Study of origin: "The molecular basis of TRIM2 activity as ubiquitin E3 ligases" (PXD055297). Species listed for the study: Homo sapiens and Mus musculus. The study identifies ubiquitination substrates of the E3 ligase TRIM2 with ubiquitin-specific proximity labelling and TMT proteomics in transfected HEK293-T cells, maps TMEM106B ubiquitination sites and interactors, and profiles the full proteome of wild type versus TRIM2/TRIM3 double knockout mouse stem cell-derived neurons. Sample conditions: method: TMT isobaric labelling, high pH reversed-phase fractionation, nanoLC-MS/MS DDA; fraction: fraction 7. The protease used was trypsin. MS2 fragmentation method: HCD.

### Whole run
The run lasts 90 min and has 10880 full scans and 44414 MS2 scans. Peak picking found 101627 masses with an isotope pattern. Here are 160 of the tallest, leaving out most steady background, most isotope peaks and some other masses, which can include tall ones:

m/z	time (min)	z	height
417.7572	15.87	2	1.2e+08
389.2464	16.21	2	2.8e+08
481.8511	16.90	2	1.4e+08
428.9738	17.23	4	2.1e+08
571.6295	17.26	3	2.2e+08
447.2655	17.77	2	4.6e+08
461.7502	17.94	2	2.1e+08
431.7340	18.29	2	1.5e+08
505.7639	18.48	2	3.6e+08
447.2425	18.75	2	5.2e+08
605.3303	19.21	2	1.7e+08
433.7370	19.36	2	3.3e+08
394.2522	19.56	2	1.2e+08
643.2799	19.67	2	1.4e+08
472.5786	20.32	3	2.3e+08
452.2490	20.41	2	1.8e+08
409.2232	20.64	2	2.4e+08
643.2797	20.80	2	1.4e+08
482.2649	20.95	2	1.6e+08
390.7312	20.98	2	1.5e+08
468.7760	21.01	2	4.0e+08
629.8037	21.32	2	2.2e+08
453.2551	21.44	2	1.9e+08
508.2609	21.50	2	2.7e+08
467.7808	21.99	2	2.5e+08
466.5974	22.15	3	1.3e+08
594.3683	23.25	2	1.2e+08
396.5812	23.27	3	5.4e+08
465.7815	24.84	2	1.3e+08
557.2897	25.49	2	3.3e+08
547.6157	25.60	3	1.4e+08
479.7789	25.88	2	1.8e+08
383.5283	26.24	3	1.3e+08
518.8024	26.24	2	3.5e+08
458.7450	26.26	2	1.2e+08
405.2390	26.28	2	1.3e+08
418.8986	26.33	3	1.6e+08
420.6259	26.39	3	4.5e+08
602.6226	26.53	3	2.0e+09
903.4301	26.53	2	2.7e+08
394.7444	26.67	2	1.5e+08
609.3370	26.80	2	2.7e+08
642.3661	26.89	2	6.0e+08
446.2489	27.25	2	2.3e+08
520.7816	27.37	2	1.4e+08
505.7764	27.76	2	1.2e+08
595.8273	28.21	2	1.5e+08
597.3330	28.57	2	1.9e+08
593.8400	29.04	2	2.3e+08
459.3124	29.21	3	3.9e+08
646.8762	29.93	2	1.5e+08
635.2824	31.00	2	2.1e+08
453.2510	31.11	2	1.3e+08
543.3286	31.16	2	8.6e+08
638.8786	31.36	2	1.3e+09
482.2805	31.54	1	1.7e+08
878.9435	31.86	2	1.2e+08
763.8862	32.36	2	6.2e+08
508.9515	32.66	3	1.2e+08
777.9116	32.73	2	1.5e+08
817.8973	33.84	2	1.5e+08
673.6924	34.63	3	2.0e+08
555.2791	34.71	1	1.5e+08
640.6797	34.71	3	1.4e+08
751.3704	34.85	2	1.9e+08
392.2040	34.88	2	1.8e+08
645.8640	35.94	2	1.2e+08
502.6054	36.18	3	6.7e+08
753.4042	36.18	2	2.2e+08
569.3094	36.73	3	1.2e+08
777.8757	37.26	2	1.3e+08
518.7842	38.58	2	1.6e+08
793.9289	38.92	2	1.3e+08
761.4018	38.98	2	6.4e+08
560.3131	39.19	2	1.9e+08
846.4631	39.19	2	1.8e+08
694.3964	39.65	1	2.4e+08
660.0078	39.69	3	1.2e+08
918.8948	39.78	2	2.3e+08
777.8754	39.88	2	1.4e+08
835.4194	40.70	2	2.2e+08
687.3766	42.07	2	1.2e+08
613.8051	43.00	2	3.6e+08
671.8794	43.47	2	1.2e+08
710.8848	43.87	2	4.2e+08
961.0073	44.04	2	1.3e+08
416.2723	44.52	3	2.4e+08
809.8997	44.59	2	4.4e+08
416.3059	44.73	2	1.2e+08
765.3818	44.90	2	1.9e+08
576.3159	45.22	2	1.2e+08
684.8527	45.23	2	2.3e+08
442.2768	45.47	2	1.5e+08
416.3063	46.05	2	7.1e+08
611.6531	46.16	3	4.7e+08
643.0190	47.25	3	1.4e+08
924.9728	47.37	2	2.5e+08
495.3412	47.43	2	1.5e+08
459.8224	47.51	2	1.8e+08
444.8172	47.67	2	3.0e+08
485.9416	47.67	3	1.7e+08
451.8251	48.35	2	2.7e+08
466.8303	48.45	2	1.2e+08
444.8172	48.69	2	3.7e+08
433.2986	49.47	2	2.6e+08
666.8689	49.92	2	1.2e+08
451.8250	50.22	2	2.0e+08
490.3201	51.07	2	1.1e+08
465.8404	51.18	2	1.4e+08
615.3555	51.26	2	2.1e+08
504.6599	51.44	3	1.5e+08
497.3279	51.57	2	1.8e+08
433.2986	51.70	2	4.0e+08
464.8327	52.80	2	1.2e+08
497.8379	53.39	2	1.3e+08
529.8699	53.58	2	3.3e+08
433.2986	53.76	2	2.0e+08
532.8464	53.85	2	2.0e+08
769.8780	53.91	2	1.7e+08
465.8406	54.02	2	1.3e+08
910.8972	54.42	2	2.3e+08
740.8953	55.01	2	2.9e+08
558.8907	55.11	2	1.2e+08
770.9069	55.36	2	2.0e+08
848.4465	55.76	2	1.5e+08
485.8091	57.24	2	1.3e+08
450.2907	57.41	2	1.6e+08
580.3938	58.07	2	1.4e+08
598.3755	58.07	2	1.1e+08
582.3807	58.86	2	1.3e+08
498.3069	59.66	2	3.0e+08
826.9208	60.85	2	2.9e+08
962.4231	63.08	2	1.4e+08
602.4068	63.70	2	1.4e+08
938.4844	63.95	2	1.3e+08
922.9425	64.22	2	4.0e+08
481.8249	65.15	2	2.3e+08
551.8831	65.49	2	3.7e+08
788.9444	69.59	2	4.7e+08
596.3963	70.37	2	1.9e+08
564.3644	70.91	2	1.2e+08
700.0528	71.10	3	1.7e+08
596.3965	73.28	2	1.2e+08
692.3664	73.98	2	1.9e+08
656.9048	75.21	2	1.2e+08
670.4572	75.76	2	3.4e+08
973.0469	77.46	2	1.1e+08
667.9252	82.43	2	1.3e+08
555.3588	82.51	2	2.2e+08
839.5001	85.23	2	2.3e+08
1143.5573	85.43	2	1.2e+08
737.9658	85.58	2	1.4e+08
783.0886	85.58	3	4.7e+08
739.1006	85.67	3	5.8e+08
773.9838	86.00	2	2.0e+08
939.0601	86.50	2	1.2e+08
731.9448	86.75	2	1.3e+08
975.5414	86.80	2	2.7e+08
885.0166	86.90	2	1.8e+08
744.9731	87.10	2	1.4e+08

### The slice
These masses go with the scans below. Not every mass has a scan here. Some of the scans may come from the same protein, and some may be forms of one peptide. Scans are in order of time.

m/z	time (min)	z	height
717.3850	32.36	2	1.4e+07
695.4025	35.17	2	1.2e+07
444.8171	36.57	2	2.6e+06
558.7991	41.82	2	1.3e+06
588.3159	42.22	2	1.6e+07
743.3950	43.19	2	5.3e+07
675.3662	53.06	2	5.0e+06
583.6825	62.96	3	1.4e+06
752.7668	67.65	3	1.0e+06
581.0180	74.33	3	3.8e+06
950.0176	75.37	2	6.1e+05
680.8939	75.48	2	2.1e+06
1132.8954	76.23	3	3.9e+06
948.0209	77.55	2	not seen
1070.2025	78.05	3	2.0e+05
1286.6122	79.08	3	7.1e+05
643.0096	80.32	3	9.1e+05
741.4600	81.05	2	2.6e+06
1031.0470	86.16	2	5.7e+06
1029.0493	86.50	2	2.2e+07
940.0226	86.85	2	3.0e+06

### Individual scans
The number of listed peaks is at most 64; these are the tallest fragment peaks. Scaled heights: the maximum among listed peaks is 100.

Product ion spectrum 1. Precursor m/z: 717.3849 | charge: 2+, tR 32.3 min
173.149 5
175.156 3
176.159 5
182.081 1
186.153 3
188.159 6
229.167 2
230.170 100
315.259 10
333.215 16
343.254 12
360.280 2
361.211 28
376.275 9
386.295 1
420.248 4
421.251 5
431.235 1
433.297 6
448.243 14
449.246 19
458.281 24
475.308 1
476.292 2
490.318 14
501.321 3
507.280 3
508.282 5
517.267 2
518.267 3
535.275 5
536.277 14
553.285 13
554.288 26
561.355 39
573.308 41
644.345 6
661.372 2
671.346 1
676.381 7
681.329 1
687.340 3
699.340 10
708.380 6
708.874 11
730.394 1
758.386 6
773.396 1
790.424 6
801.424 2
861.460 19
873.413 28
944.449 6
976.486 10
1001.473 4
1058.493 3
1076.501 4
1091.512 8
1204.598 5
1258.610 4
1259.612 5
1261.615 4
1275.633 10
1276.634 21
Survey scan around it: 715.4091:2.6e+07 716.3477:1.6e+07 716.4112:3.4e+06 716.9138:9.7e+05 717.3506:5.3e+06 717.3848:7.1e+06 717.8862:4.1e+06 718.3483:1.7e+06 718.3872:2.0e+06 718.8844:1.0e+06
Leading candidate: (+229.16)-LDDANDAGGK(+229.16)
Match confidence: almost certain, 99%
Not ruled out: nothing close
From: DNA topoisomerase 2-beta (Top2b, Q64511)
Fragment assignments: 376.28 = y1, 433.30 = y2, 490.32 = y3, 561.36 = y4, 676.38 = y5, 790.42 = y6, 861.46 = y7, 431.24 = y7++, 976.49 = y8, 1091.51 = y9, 343.25 = b1, 458.28 = b2, 573.31 = b3, 644.35 = b4, 758.39 = b5, 873.41 = b6, 944.45 = b7, 1001.47 = b8, 1058.49 = b9, 773.40 = y6-NH3, 315.26 = a1, 730.39 = a5, 708.38 = prec-H2O++, 708.87 = prec-NH3++, 230.17 = whole tag

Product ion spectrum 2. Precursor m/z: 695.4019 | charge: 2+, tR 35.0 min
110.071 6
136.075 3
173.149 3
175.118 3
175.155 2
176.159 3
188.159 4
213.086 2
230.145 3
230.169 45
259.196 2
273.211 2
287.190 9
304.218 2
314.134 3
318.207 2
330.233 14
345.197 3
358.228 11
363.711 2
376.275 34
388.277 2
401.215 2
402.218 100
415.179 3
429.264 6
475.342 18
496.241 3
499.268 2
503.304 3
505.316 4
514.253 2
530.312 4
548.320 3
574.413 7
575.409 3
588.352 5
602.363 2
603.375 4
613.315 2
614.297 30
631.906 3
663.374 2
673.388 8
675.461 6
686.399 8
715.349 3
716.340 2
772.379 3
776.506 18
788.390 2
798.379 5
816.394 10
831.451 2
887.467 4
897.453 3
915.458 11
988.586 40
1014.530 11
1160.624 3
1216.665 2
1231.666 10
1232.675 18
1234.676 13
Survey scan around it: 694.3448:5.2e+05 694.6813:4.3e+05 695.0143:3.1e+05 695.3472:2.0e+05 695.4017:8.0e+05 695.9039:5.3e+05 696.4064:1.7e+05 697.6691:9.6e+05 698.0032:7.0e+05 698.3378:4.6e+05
Leading candidate: (+229.16)-GDPDTTVVK(+229.16)
Match confidence: almost certain, 99%
Not ruled out: nothing close
From: DNA topoisomerase 2-beta (Top2b, Q64511)
Fragment assignments: 376.28 = y1, 475.34 = y2, 574.41 = y3, 675.46 = y4, 776.51 = y5, 988.59 = y7, 287.19 = b1, 402.22 = b2, 499.27 = b3, 614.30 = b4, 715.35 = b5, 816.39 = b6, 915.46 = b7, 1014.53 = b8, 798.38 = b6-H2O, 897.45 = b7-H2O, 259.20 = a1, 887.47 = a7, 686.40 = prec-H2O++, 213.09 = internal DP, 314.13 = internal PDT, 415.18 = internal PDTT, 514.25 = internal PDTTV, 613.32 = internal PDTTVV, 230.17 = whole tag

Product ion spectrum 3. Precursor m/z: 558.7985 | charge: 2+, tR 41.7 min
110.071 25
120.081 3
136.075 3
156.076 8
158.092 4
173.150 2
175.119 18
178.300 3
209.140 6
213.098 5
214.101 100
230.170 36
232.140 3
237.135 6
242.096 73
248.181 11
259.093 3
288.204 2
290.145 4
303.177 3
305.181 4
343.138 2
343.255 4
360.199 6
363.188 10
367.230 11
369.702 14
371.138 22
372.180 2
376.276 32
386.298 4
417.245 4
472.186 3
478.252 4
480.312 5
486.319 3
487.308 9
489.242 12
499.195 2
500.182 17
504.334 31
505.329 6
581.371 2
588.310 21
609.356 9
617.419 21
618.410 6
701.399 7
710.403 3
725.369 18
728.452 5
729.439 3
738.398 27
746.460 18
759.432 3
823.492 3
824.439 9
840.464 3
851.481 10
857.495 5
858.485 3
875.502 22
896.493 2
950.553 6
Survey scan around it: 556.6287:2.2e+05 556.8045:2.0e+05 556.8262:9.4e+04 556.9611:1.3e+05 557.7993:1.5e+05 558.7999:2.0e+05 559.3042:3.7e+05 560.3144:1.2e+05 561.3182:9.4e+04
Leading candidate: unknown

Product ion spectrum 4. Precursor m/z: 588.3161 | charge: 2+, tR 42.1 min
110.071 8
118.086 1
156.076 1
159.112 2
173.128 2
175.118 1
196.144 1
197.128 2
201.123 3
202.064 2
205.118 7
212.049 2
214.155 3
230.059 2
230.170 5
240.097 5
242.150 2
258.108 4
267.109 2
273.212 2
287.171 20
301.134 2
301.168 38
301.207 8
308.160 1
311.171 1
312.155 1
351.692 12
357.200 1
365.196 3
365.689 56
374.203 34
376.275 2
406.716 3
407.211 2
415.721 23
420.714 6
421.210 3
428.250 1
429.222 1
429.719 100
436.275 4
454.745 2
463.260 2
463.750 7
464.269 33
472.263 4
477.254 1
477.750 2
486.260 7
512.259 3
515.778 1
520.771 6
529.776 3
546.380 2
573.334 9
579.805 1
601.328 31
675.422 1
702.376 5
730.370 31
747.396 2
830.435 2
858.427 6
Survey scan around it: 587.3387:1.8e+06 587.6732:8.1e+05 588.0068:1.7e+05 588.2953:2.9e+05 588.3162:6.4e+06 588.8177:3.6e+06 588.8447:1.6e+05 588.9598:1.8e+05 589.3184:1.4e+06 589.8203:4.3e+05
Leading candidate: (+229.16)-AYHEQLSV
Match confidence: almost certain, 99%
Not ruled out: nothing close
From: Tubulin alpha-1A chain (Tuba1a, P68369) (or a close relative)
Fragment assignments: 118.09 = y1, 205.12 = y2, 301.21 = b1, 464.27 = b2, 601.33 = b3, 730.37 = b4, 365.69 = b4++, 858.43 = b5, 429.72 = b5++, 486.26 = b6++, 529.78 = b7++, 428.25 = y4-H2O, 420.71 = b5-H2O++, 477.25 = b6-H2O++, 477.75 = b6-NH3++, 520.77 = b7-H2O++, 273.21 = a1, 436.28 = a2, 573.33 = a3, 702.38 = a4, 830.44 = a5, 579.81 = prec-NH3++, 173.13 = internal LS-CO, 201.12 = internal LS, 214.16 = internal QL-CO, 240.10 = internal EQ-H2O, 242.15 = internal QL, 258.11 = internal EQ, 267.11 = internal HE, 110.07 = imm. H, 230.17 = whole tag

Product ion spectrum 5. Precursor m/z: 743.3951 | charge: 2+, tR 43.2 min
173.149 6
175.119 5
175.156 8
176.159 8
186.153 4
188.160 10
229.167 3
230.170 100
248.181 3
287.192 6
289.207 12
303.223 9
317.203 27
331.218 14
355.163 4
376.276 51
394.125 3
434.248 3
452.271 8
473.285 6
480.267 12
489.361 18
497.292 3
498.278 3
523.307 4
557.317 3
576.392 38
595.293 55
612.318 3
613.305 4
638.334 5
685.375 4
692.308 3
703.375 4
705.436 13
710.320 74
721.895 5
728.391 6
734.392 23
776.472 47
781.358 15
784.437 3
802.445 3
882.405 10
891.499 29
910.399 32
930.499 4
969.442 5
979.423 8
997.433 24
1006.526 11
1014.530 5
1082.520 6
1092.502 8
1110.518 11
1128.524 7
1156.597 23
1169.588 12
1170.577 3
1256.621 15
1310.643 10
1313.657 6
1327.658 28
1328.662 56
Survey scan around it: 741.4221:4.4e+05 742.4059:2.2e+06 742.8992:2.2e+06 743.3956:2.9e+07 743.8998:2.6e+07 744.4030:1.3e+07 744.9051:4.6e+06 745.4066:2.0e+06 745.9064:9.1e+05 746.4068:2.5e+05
Leading candidate: (+229.16)-SYDDAESLK(+229.16)
Match confidence: almost certain, 99%
Not ruled out: nothing close
From: DNA topoisomerase 2-beta (Top2b, Q64511)
Fragment assignments: 376.28 = y1, 489.36 = y2, 576.39 = y3, 705.44 = y4, 776.47 = y5, 891.50 = y6, 1006.53 = y7, 1169.59 = y8, 317.20 = b1, 480.27 = b2, 595.29 = b3, 710.32 = b4, 781.36 = b5, 910.40 = b6, 997.43 = b7, 1110.52 = b8, 692.31 = b4-H2O, 979.42 = b7-H2O, 1092.50 = b8-H2O, 289.21 = a1, 452.27 = a2, 882.41 = a6, 969.44 = a7, 1082.52 = a8, 734.39 = prec-H2O++, 394.13 = internal YDD, 230.17 = whole tag
Likely co-fragmented peptide: (+229.16)-TPEQVTEIANR, 2+, precursor 743.91. Ions: 175.12 = y1, 473.29 = y4, 557.32 = b3, 685.38 = b4, 703.38 = y6, 784.44 = b5, 802.45 = y7, 930.50 = y8, 1014.53 = b7, 1156.60 = y10

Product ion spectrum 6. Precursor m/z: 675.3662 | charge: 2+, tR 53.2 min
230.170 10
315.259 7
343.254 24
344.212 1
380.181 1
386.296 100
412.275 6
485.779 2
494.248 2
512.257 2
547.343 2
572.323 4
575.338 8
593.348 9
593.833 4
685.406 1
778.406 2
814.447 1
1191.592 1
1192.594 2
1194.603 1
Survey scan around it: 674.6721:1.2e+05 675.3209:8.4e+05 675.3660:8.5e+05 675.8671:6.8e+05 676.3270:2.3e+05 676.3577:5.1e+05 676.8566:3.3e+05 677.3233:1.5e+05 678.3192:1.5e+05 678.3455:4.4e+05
Leading candidate: (+229.16)-NLDIERPTY
Match confidence: highly likely, 85%
Not ruled out: nothing close
From: Tubulin alpha-1A chain (Tuba1a, P68369) (or a close relative)
Fragment assignments: 380.18 = y3, 778.41 = y6, 344.21 = b1, 572.32 = b3, 685.41 = b4, 814.45 = b5, 485.78 = b6++, 230.17 = whole tag

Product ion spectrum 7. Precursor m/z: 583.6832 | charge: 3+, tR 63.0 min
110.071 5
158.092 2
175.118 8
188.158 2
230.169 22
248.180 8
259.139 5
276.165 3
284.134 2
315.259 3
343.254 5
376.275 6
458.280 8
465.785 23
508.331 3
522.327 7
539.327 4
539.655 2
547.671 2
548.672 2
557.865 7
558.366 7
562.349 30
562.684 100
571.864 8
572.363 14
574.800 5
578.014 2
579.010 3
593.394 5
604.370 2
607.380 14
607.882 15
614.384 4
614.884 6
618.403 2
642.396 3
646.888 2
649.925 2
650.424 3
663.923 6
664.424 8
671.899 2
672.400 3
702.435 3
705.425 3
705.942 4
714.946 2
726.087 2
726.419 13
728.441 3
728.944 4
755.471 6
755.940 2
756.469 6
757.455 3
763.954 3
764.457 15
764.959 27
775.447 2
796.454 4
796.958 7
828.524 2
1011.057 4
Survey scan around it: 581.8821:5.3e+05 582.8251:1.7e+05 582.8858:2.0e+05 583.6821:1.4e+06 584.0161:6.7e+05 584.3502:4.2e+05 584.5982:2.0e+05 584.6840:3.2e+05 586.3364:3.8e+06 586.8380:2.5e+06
Leading candidate: (+229.16)-LDK(+229.16)DIVALM(+15.99)TR
Match confidence: almost certain, 99%
Not ruled out: nothing close
From: DNA topoisomerase 2-beta (Top2b, Q64511)
Fragment assignments: 175.12 = y1, 276.17 = y2, 343.25 = b1, 458.28 = b2, 465.79 = b4++, 522.33 = b5++, 571.86 = b6++, 607.38 = b7++, 663.92 = b8++, 158.09 = y1-NH3, 259.14 = y2-NH3, 642.40 = y6-CH4SO, 755.47 = y7-CH4SO, 315.26 = a1, 562.35 = prec-CH4SO+++, 230.17 = whole tag, 607.88 = b7++ 13C, 664.42 = b8++ 13C

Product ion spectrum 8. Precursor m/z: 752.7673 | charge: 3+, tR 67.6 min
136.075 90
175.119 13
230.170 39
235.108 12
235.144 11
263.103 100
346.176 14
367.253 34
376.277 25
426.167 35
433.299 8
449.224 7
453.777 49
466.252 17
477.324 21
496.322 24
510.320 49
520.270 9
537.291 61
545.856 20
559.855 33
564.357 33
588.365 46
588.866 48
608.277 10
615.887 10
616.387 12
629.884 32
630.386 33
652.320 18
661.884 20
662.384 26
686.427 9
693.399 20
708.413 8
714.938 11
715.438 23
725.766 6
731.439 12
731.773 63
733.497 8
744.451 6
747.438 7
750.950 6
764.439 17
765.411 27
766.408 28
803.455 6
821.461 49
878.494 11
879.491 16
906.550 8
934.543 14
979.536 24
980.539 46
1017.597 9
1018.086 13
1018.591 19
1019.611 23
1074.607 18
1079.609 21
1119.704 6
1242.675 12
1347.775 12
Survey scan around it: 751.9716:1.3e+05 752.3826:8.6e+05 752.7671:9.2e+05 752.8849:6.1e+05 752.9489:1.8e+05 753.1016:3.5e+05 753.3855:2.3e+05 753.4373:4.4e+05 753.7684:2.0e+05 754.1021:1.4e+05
Leading candidate: (+229.16)-K(+229.16)EW(+3.99)LVGM(+15.99)LGAESTK(+229.16)
Match confidence: highly likely, 90%
Not ruled out: nothing close
From: DNA topoisomerase 2-beta (Top2b, Q64511)
Fragment assignments: 376.28 = y1, 477.32 = y2, 564.36 = y3, 693.40 = y4, 764.44 = y5, 821.46 = y6, 934.54 = y7, 906.55 = b3, 453.78 = b3++, 510.32 = b4++, 559.86 = b5++, 588.37 = b6++, 661.88 = b7++, 803.46 = y6-H2O, 1074.61 = y9-CH4SO, 731.44 = prec-CH4SO+++, 230.17 = whole tag, 588.87 = b6++ 13C, 662.38 = b7++ 13C

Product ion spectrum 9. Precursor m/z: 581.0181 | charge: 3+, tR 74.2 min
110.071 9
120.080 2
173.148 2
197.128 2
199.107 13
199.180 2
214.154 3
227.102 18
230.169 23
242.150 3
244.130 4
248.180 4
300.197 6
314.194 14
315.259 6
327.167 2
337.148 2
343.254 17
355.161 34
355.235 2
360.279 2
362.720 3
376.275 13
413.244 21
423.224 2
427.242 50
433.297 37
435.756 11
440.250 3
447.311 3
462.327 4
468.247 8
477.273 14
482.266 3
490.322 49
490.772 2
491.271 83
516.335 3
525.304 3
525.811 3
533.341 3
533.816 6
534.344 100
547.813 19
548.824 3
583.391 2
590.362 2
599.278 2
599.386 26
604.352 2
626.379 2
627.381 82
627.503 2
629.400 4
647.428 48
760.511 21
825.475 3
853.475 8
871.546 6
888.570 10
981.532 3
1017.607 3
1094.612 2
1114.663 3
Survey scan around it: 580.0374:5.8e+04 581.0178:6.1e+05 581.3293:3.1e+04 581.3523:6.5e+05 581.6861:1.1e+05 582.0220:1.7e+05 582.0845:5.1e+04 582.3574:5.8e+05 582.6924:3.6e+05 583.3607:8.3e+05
Leading candidate: (+229.16)-LFHPEQLITGK(+229.16)
Match confidence: more likely than not, 65%
Not ruled out: (+229.16)-IFHPEQLITGK(+229.16) (less likely, 30%)
Leucine and isoleucine cannot be told apart here.
From: Tubulin alpha-1A chain (Tuba1a, P68369) (or a close relative)
Fragment assignments under the best match: 376.28 = y1, 433.30 = y2, 534.34 = y3, 647.43 = y4, 760.51 = y5, 888.57 = y6, 1017.61 = y7, 1114.66 = y8, 343.25 = b1, 490.32 = b2, 627.38 = b3, 314.19 = b3++, 362.72 = b4++, 853.48 = b5, 427.24 = b5++, 981.53 = b6, 491.27 = b6++, 1094.61 = b7, 547.81 = b7++, 604.35 = b8++, 516.34 = y3-H2O, 871.55 = y6-NH3, 482.27 = b6-H2O++, 315.26 = a1, 462.33 = a2, 599.39 = a3, 825.48 = a5, 199.11 = internal PE-CO, 214.15 = internal QL-CO, 227.10 = internal PE, 242.15 = internal QL, 337.15 = internal PEQ-H2O, 355.16 = internal PEQ, 355.24 = internal QLI, 468.25 = internal PEQL, 110.07 = imm. H, 120.08 = imm. F, 230.17 = whole tag

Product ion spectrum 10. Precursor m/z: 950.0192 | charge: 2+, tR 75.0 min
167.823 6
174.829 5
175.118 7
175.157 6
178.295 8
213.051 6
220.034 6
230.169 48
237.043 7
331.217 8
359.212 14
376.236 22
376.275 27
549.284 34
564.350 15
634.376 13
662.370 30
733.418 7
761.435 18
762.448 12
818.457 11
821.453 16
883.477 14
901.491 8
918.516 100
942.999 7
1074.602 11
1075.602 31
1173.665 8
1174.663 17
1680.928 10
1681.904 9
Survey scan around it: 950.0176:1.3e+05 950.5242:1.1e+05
Relative to scan 8, the neutral mass is about 357.26 Da lighter. Shared peaks include scan 8's y1, y3 and y6. Shifted by that mass: that scan's b3 to 549.28 (b2 here).
Leading candidate: (+229.16)-EW(+3.99)LVGM(+15.99)LGAESTK(+229.16)
Match confidence: highly likely, 90%
Not ruled out: nothing close
From: DNA topoisomerase 2-beta (Top2b, Q64511)
Fragment assignments: 376.28 = y1, 564.35 = y3, 821.45 = y6, 359.21 = b1, 549.28 = b2, 662.37 = b3, 761.44 = b4, 818.46 = b5, 1173.67 = y10-CH4SO, 901.49 = b6-CH4SO, 331.22 = a1, 634.38 = a3, 230.17 = whole tag

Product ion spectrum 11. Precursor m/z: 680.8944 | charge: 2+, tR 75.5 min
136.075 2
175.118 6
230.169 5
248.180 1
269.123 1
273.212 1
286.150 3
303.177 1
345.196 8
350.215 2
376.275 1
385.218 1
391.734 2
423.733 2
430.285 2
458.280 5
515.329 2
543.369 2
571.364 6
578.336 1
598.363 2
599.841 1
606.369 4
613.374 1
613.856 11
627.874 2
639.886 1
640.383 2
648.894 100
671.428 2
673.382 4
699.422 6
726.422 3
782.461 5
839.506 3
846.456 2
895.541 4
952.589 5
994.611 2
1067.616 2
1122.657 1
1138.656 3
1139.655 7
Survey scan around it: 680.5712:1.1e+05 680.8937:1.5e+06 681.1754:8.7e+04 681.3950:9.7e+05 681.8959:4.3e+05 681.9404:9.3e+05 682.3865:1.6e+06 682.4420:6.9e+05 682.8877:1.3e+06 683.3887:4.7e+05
Leading candidate: (+229.16)-DLIQM(+15.99)LVQR
Match confidence: almost certain, 99%
Not ruled out: nothing close
From: DNA topoisomerase 2-beta (Top2b, Q64511)
Fragment assignments: 175.12 = y1, 303.18 = y2, 515.33 = y4, 345.20 = b1, 458.28 = b2, 571.36 = b3, 699.42 = b4, 846.46 = b5, 286.15 = y2-NH3, 385.22 = y3-NH3, 598.36 = y5-CH4SO, 726.42 = y6-CH4SO, 839.51 = y7-CH4SO, 952.59 = y8-CH4SO, 782.46 = b5-CH4SO, 895.54 = b6-CH4SO, 994.61 = b7-CH4SO, 430.29 = a2, 543.37 = a3, 671.43 = a4, 648.89 = prec-CH4SO++, 230.17 = whole tag

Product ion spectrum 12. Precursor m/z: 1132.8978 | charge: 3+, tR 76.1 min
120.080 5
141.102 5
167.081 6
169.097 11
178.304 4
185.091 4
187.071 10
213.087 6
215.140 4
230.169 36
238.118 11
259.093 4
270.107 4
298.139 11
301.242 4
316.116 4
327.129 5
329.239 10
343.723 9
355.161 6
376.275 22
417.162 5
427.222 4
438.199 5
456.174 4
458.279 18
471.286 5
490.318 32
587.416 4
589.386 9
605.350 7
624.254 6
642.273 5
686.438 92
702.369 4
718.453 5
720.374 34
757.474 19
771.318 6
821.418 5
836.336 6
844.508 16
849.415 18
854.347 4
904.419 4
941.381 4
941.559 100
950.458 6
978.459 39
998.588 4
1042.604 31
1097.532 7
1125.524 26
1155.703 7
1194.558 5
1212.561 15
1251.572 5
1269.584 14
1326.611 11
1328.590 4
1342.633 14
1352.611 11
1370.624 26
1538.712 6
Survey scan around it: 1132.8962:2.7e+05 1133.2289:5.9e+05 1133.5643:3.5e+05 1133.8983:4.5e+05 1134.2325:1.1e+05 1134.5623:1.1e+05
Leading candidate: (+229.16)-VEFDEEFSGTPAEGTGEETLTPSAPVNK(+229.16)
Match confidence: almost certain, 99%
Not ruled out: nothing close
From: DNA topoisomerase 2-beta (Top2b, Q64511)
Fragment assignments: 376.28 = y1, 490.32 = y2, 589.39 = y3, 686.44 = y4, 343.72 = y4++, 757.47 = y5, 844.51 = y6, 941.56 = y7, 471.29 = y7++, 1042.60 = y8, 1155.70 = y9, 329.24 = b1, 458.28 = b2, 605.35 = b3, 720.37 = b4, 849.42 = b5, 978.46 = b6, 1125.52 = b7, 1212.56 = b8, 1269.58 = b9, 1370.62 = b10, 1538.71 = b12, 702.37 = b4-H2O, 1194.56 = b8-H2O, 1251.57 = b9-H2O, 1352.61 = b10-H2O, 301.24 = a1, 821.42 = a5, 950.46 = a6, 1097.53 = a7, 1342.63 = a10, 141.10 = internal PA-CO, 167.08 = internal PS-H2O, 169.10 = internal PA, 185.09 = internal PS, 187.07 = internal EG, 215.14 = internal TL, 259.09 = internal EE, 298.14 = internal PAE, 316.12 = internal GEE, 355.16 = internal PAEG, 417.16 = internal TGEE, 120.08 = imm. F, 230.17 = whole tag

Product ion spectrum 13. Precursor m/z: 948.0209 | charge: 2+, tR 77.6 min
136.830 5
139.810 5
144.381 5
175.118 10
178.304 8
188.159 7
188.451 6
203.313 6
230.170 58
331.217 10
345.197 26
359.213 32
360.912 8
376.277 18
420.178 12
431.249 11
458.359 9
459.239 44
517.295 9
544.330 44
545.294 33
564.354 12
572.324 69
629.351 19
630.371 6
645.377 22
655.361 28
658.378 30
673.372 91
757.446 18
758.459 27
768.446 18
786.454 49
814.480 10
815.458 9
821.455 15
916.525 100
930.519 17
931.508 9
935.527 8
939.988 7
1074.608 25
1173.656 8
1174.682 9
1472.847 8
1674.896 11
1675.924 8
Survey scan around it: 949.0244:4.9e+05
Compared with scan 10, this peptide measures about 4.00 Da lighter. Shared peaks include that scan's b1, y1, y3 and y6. Moved by the same mass: scan 10's b2 to 545.29, b3 to 658.38, b4 to 757.45.
Leading candidate: (+229.16)-EWLVGM(+15.99)LGAESTK(+229.16)
Match confidence: almost certain, 99%
Not ruled out: nothing close
From: DNA topoisomerase 2-beta (Top2b, Q64511)
Fragment assignments: 376.28 = y1, 564.35 = y3, 821.46 = y6, 359.21 = b1, 545.29 = b2, 658.38 = b3, 757.45 = b4, 916.53 = y7-H2O, 1074.61 = y9-CH4SO, 331.22 = a1, 517.30 = a2, 230.17 = whole tag

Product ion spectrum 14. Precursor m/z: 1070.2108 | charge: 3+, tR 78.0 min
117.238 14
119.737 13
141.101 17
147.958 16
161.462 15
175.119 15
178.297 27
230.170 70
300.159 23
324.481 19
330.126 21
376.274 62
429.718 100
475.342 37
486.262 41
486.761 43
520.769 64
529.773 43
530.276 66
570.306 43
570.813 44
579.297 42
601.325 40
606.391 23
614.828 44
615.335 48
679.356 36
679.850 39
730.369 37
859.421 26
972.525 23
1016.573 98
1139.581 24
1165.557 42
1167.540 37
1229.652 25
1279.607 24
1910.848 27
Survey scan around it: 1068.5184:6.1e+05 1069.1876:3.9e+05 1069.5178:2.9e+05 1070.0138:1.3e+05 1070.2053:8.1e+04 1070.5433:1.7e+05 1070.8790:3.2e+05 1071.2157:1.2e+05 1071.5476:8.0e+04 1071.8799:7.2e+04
Compared with scan 4, the neutral mass is about 2032.99 Da heavier. Shared peaks include that scan's b3, b4, b5++, b6++ and b7++.
Leading candidate: (+229.16)-AYHEQLSVAEITNAC(+57.02)FEPANQMVK(+229.16)
Match confidence: highly likely, 90%
Not ruled out: nothing close
From: Tubulin alpha-1A chain (Tuba1a, P68369) (or a close relative)
Fragment assignments: 376.27 = y1, 475.34 = y2, 606.39 = y3, 1016.57 = y7, 601.33 = b3, 730.37 = b4, 429.72 = b5++, 486.26 = b6++, 529.77 = b7++, 614.83 = b9++, 679.36 = b10++, 520.77 = b7-H2O++, 570.31 = b8-H2O++, 230.17 = whole tag, 486.76 = b6++ 13C

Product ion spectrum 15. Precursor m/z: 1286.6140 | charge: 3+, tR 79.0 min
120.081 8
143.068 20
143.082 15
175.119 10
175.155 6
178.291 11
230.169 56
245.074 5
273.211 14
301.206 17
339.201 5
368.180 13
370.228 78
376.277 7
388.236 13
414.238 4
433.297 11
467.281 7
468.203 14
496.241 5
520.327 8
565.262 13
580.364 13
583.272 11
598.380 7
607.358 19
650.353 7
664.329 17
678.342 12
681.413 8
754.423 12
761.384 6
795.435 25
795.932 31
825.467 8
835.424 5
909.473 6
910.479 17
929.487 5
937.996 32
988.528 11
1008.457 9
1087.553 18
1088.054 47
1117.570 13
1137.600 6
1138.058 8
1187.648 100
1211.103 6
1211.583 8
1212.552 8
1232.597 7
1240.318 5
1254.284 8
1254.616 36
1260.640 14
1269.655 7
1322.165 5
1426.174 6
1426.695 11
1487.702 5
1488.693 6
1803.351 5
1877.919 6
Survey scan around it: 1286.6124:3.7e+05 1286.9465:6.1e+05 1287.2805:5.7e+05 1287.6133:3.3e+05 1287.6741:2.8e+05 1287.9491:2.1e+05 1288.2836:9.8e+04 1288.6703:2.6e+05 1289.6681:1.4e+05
Leading candidate: (+229.16)-AS(+79.97)PITNDGEDEFVPSDGLDK(+229.16)DEYAFSSGK(+229.16)
Match confidence: almost certain, 99%
Not ruled out: nothing close
From: DNA topoisomerase 2-beta (Top2b, Q64511)
Fragment assignments: 376.28 = y1, 433.30 = y2, 520.33 = y3, 607.36 = y4, 754.42 = y5, 825.47 = y6, 988.53 = y7, 1117.57 = y8, 1232.60 = y9, 795.44 = y10++, 909.47 = y12++, 938.00 = y13++, 1087.55 = y16++, 301.21 = b1, 468.20 = b2, 565.26 = b3, 678.34 = b4, 1008.46 = b7, 929.49 = y13-NH3++, 370.23 = b2-H3PO4, 467.28 = b3-H3PO4, 580.36 = b4-H3PO4, 681.41 = b5-H3PO4, 761.38 = b5-H2O, 910.48 = b7-H3PO4, 1211.58 = b10-H3PO4, 1487.70 = b12-H3PO4, 273.21 = a1, 120.08 = imm. F, 230.17 = whole tag, 795.93 = y10++ 13C, 1488.69 = b12-H3PO4 13C

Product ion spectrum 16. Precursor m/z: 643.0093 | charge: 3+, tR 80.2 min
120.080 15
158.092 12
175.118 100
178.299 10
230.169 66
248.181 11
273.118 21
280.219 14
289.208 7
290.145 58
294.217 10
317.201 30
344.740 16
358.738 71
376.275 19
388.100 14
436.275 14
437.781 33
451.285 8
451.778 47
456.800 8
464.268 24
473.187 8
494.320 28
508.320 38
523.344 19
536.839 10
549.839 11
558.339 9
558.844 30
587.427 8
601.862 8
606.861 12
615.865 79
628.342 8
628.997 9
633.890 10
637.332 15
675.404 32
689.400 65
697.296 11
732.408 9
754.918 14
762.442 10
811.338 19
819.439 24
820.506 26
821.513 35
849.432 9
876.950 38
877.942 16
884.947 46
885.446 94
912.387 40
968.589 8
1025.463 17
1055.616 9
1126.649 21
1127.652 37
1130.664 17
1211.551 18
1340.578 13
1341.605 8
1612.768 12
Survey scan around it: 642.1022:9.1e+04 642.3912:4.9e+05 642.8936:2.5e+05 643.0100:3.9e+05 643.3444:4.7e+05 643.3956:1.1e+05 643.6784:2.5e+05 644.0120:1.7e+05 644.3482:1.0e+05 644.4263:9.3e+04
Leading candidate: (+229.16)-K(+229.16)EWLTNFMEDR
Match confidence: almost certain, 99%
Not ruled out: nothing close
From: DNA topoisomerase 2-beta (Top2b, Q64511) (or a close relative)
Fragment assignments: 175.12 = y1, 290.15 = y2, 697.30 = y5, 811.34 = y6, 912.39 = y7, 1025.46 = y8, 1211.55 = y9, 587.43 = b1, 294.22 = b1++, 358.74 = b2++, 451.78 = b3++, 508.32 = b4++, 558.84 = b5++, 615.87 = b6++, 689.40 = b7++, 754.92 = b8++, 819.44 = b9++, 876.95 = b10++, 158.09 = y1-NH3, 273.12 = y2-NH3, 549.84 = b5-H2O++, 606.86 = b6-H2O++, 637.33 = prec-NH3+++, 120.08 = imm. F, 230.17 = whole tag

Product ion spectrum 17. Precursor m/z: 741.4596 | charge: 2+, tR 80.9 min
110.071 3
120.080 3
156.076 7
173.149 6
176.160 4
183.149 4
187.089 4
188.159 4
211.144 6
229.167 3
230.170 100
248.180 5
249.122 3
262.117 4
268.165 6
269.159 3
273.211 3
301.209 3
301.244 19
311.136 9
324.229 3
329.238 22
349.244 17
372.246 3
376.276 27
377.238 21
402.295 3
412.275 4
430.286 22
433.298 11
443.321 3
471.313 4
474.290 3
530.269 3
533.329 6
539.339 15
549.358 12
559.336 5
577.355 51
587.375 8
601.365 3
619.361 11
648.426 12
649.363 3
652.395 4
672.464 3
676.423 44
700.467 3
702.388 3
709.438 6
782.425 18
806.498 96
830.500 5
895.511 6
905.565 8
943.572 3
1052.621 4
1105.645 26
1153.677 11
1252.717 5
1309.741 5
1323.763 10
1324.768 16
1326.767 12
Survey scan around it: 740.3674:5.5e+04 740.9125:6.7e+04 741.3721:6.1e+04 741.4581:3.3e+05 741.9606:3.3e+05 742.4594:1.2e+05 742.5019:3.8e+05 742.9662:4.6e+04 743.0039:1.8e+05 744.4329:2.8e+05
Leading candidate: (+229.16)-VTFVPGLYK(+229.16)
Match confidence: almost certain, 99%
Not ruled out: nothing close
From: DNA topoisomerase 2-beta (Top2b, Q64511) (or a close relative)
Fragment assignments: 376.28 = y1, 539.34 = y2, 709.44 = y4, 806.50 = y5, 905.57 = y6, 1153.68 = y8, 329.24 = b1, 430.29 = b2, 577.36 = b3, 676.42 = b4, 830.50 = b6, 412.28 = b2-H2O, 301.24 = a1, 402.30 = a2, 549.36 = a3, 648.43 = a4, 249.12 = internal TF, 268.17 = internal PGL, 120.08 = imm. F, 230.17 = whole tag

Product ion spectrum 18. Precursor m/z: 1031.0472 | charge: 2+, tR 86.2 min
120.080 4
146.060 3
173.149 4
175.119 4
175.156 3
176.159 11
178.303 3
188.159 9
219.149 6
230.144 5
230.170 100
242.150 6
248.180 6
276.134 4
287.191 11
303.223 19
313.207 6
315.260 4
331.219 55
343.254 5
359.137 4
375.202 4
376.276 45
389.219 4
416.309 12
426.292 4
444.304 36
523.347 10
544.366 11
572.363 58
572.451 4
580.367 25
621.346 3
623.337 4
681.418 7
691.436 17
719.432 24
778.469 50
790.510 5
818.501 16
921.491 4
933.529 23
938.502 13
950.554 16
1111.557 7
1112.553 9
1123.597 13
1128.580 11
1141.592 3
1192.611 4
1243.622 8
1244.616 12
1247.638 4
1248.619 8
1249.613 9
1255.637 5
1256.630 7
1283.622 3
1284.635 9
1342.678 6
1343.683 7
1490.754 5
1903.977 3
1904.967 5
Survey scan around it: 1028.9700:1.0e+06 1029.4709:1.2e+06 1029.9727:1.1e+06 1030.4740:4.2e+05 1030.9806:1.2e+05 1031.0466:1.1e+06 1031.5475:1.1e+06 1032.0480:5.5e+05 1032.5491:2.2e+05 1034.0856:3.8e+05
Leading candidate: (+229.16)-TIQFVDW(+3.99)C(+57.02)PTGFK(+229.16)
Match confidence: highly likely, 90%
Not ruled out: nothing close
From: Tubulin alpha-1A chain (Tuba1a, P68369) (or a close relative)
Fragment assignments: 376.28 = y1, 523.35 = y2, 580.37 = y3, 681.42 = y4, 778.47 = y5, 938.50 = y6, 1128.58 = y7, 1342.68 = y9, 331.22 = b1, 444.30 = b2, 572.36 = b3, 719.43 = b4, 818.50 = b5, 933.53 = b6, 1123.60 = b7, 1111.56 = y7-NH3, 426.29 = b2-H2O, 303.22 = a1, 416.31 = a2, 544.37 = a3, 691.44 = a4, 790.51 = a5, 242.15 = internal IQ, 276.13 = internal QF, 375.20 = internal QFV, 389.22 = internal IQF, 120.08 = imm. F, 230.17 = whole tag, 1112.55 = y7-NH3 13C, 1343.68 = y9 13C

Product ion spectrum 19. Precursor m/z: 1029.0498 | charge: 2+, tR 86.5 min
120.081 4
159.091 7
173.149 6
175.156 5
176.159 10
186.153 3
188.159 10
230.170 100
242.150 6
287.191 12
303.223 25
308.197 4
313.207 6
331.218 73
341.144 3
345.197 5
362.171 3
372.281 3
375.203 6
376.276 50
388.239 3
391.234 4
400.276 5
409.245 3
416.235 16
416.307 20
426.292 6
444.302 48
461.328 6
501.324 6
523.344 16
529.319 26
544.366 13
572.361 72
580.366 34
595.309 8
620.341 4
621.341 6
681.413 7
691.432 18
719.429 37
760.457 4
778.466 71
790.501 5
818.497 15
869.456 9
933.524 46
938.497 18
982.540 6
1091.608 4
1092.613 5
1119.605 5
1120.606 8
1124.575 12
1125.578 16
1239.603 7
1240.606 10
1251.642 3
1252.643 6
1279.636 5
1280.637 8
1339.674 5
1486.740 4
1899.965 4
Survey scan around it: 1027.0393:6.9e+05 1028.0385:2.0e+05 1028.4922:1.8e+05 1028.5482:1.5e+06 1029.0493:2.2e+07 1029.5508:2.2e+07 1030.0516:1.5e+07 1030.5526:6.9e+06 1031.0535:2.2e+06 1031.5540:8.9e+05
Against scan 18, this peptide measures about 3.99 Da lighter. The peaks in common include scan 18's b5, b6, y1, y2, y3, y4, y5 and y6. Moved by the same mass: that scan's b7 to 1119.61, y7 to 1124.58.
Leading candidate: (+229.16)-TIQFVDWC(+57.02)PTGFK(+229.16)
Match confidence: almost certain, 99%
Not ruled out: nothing close
From: Tubulin alpha-1A chain (Tuba1a, P68369) (or a close relative)
Fragment assignments: 376.28 = y1, 523.34 = y2, 580.37 = y3, 681.41 = y4, 778.47 = y5, 938.50 = y6, 1124.58 = y7, 1239.60 = y8, 331.22 = b1, 444.30 = b2, 572.36 = b3, 719.43 = b4, 818.50 = b5, 933.52 = b6, 1119.61 = b7, 1279.64 = b8, 760.46 = y5-H2O, 426.29 = b2-H2O, 303.22 = a1, 416.31 = a2, 544.37 = a3, 691.43 = a4, 790.50 = a5, 1091.61 = a7, 1251.64 = a8, 242.15 = internal IQ, 362.17 = internal FVD, 375.20 = internal QFV, 120.08 = imm. F, 159.09 = imm. W, 230.17 = whole tag, 1092.61 = a7 13C, 1125.58 = y7 13C, 1240.61 = y8 13C

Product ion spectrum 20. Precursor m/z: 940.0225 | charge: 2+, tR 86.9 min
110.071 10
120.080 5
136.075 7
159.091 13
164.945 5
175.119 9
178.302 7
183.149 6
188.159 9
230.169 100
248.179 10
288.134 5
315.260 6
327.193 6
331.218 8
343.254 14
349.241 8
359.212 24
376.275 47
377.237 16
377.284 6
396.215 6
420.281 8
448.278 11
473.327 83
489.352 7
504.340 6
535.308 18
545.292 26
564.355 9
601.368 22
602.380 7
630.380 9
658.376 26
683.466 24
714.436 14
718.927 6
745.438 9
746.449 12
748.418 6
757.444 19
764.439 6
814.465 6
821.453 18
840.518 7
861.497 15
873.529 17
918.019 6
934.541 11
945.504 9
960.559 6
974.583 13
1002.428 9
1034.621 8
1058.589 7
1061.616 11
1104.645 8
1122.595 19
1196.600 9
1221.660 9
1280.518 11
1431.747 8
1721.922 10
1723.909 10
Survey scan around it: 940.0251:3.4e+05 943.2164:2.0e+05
Against scan 13, this peptide measures about 16.00 Da lighter. Recurring here: scan 13's b1, b2, b3, b4, y1, y3 and y6.
Leading candidate: (+229.16)-EWLVGMLGAESTK(+229.16)
Match confidence: almost certain, 99%
Not ruled out: nothing close
From: DNA topoisomerase 2-beta (Top2b, Q64511)
Fragment assignments: 376.28 = y1, 564.36 = y3, 764.44 = y5, 821.45 = y6, 934.54 = y7, 1122.60 = y9, 1221.66 = y10, 359.21 = b1, 545.29 = b2, 658.38 = b3, 757.44 = b4, 814.47 = b5, 945.50 = b6, 1058.59 = b7, 331.22 = a1, 630.38 = a3, 159.09 = imm. W, 230.17 = whole tag

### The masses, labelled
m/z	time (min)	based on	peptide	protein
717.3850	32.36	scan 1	(+229.16)-LDDANDAGGK(+229.16)	Top2b
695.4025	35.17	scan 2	(+229.16)-GDPDTTVVK(+229.16)	Top2b
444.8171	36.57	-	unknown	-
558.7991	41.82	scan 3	unknown	-
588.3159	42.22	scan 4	(+229.16)-AYHEQLSV	Tuba1a (or a close relative)
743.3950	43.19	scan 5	(+229.16)-SYDDAESLK(+229.16)	Top2b
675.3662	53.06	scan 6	(+229.16)-NLDIERPTY	Tuba1a (or a close relative)
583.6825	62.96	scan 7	(+229.16)-LDK(+229.16)DIVALM(+15.99)TR	Top2b
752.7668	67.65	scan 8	(+229.16)-K(+229.16)EW(+3.99)LVGM(+15.99)LGAESTK(+229.16)	Top2b
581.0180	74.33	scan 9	(+229.16)-LFHPEQLITGK(+229.16) (I or L uncertain)	Tuba1a (or a close relative)
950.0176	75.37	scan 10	(+229.16)-EW(+3.99)LVGM(+15.99)LGAESTK(+229.16)	Top2b
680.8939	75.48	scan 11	(+229.16)-DLIQM(+15.99)LVQR	Top2b
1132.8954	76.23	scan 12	(+229.16)-VEFDEEFSGTPAEGTGEETLTPSAPVNK(+229.16)	Top2b
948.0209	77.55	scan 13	(+229.16)-EWLVGM(+15.99)LGAESTK(+229.16)	Top2b
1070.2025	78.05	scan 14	(+229.16)-AYHEQLSVAEITNAC(+57.02)FEPANQMVK(+229.16)	Tuba1a (or a close relative)
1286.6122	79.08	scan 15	(+229.16)-AS(+79.97)PITNDGEDEFVPSDGLDK(+229.16)DEYAFSSGK(+229.16)	Top2b
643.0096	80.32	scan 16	(+229.16)-K(+229.16)EWLTNFMEDR	Top2b (or a close relative)
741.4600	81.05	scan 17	(+229.16)-VTFVPGLYK(+229.16)	Top2b (or a close relative)
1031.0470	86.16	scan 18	(+229.16)-TIQFVDW(+3.99)C(+57.02)PTGFK(+229.16)	Tuba1a (or a close relative)
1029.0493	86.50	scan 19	(+229.16)-TIQFVDWC(+57.02)PTGFK(+229.16)	Tuba1a (or a close relative)
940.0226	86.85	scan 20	(+229.16)-EWLVGMLGAESTK(+229.16)	Top2b

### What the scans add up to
- Scans 1, 2, 5, 7, 8, 10, 11, 12, 13, 15, 16, 17 and 20: 11 peptides of DNA topoisomerase 2-beta (Top2b, Q64511). These scans cover residues 84-92, 240-250, 450-459, 530-538, 671-681, 1043-1056, 1081-1089, 1251-1287 and 1386-1414 of its 1612 residues. 2 of the peptides could also come from a close relative.
- Scans 4, 6, 9, 14, 18 and 19: 5 peptides of Tubulin alpha-1A chain (Tuba1a, P68369). These scans cover residues 86-96, 216-224, 281-304 and 340-352 of its 451 residues. Each could also come from a close relative.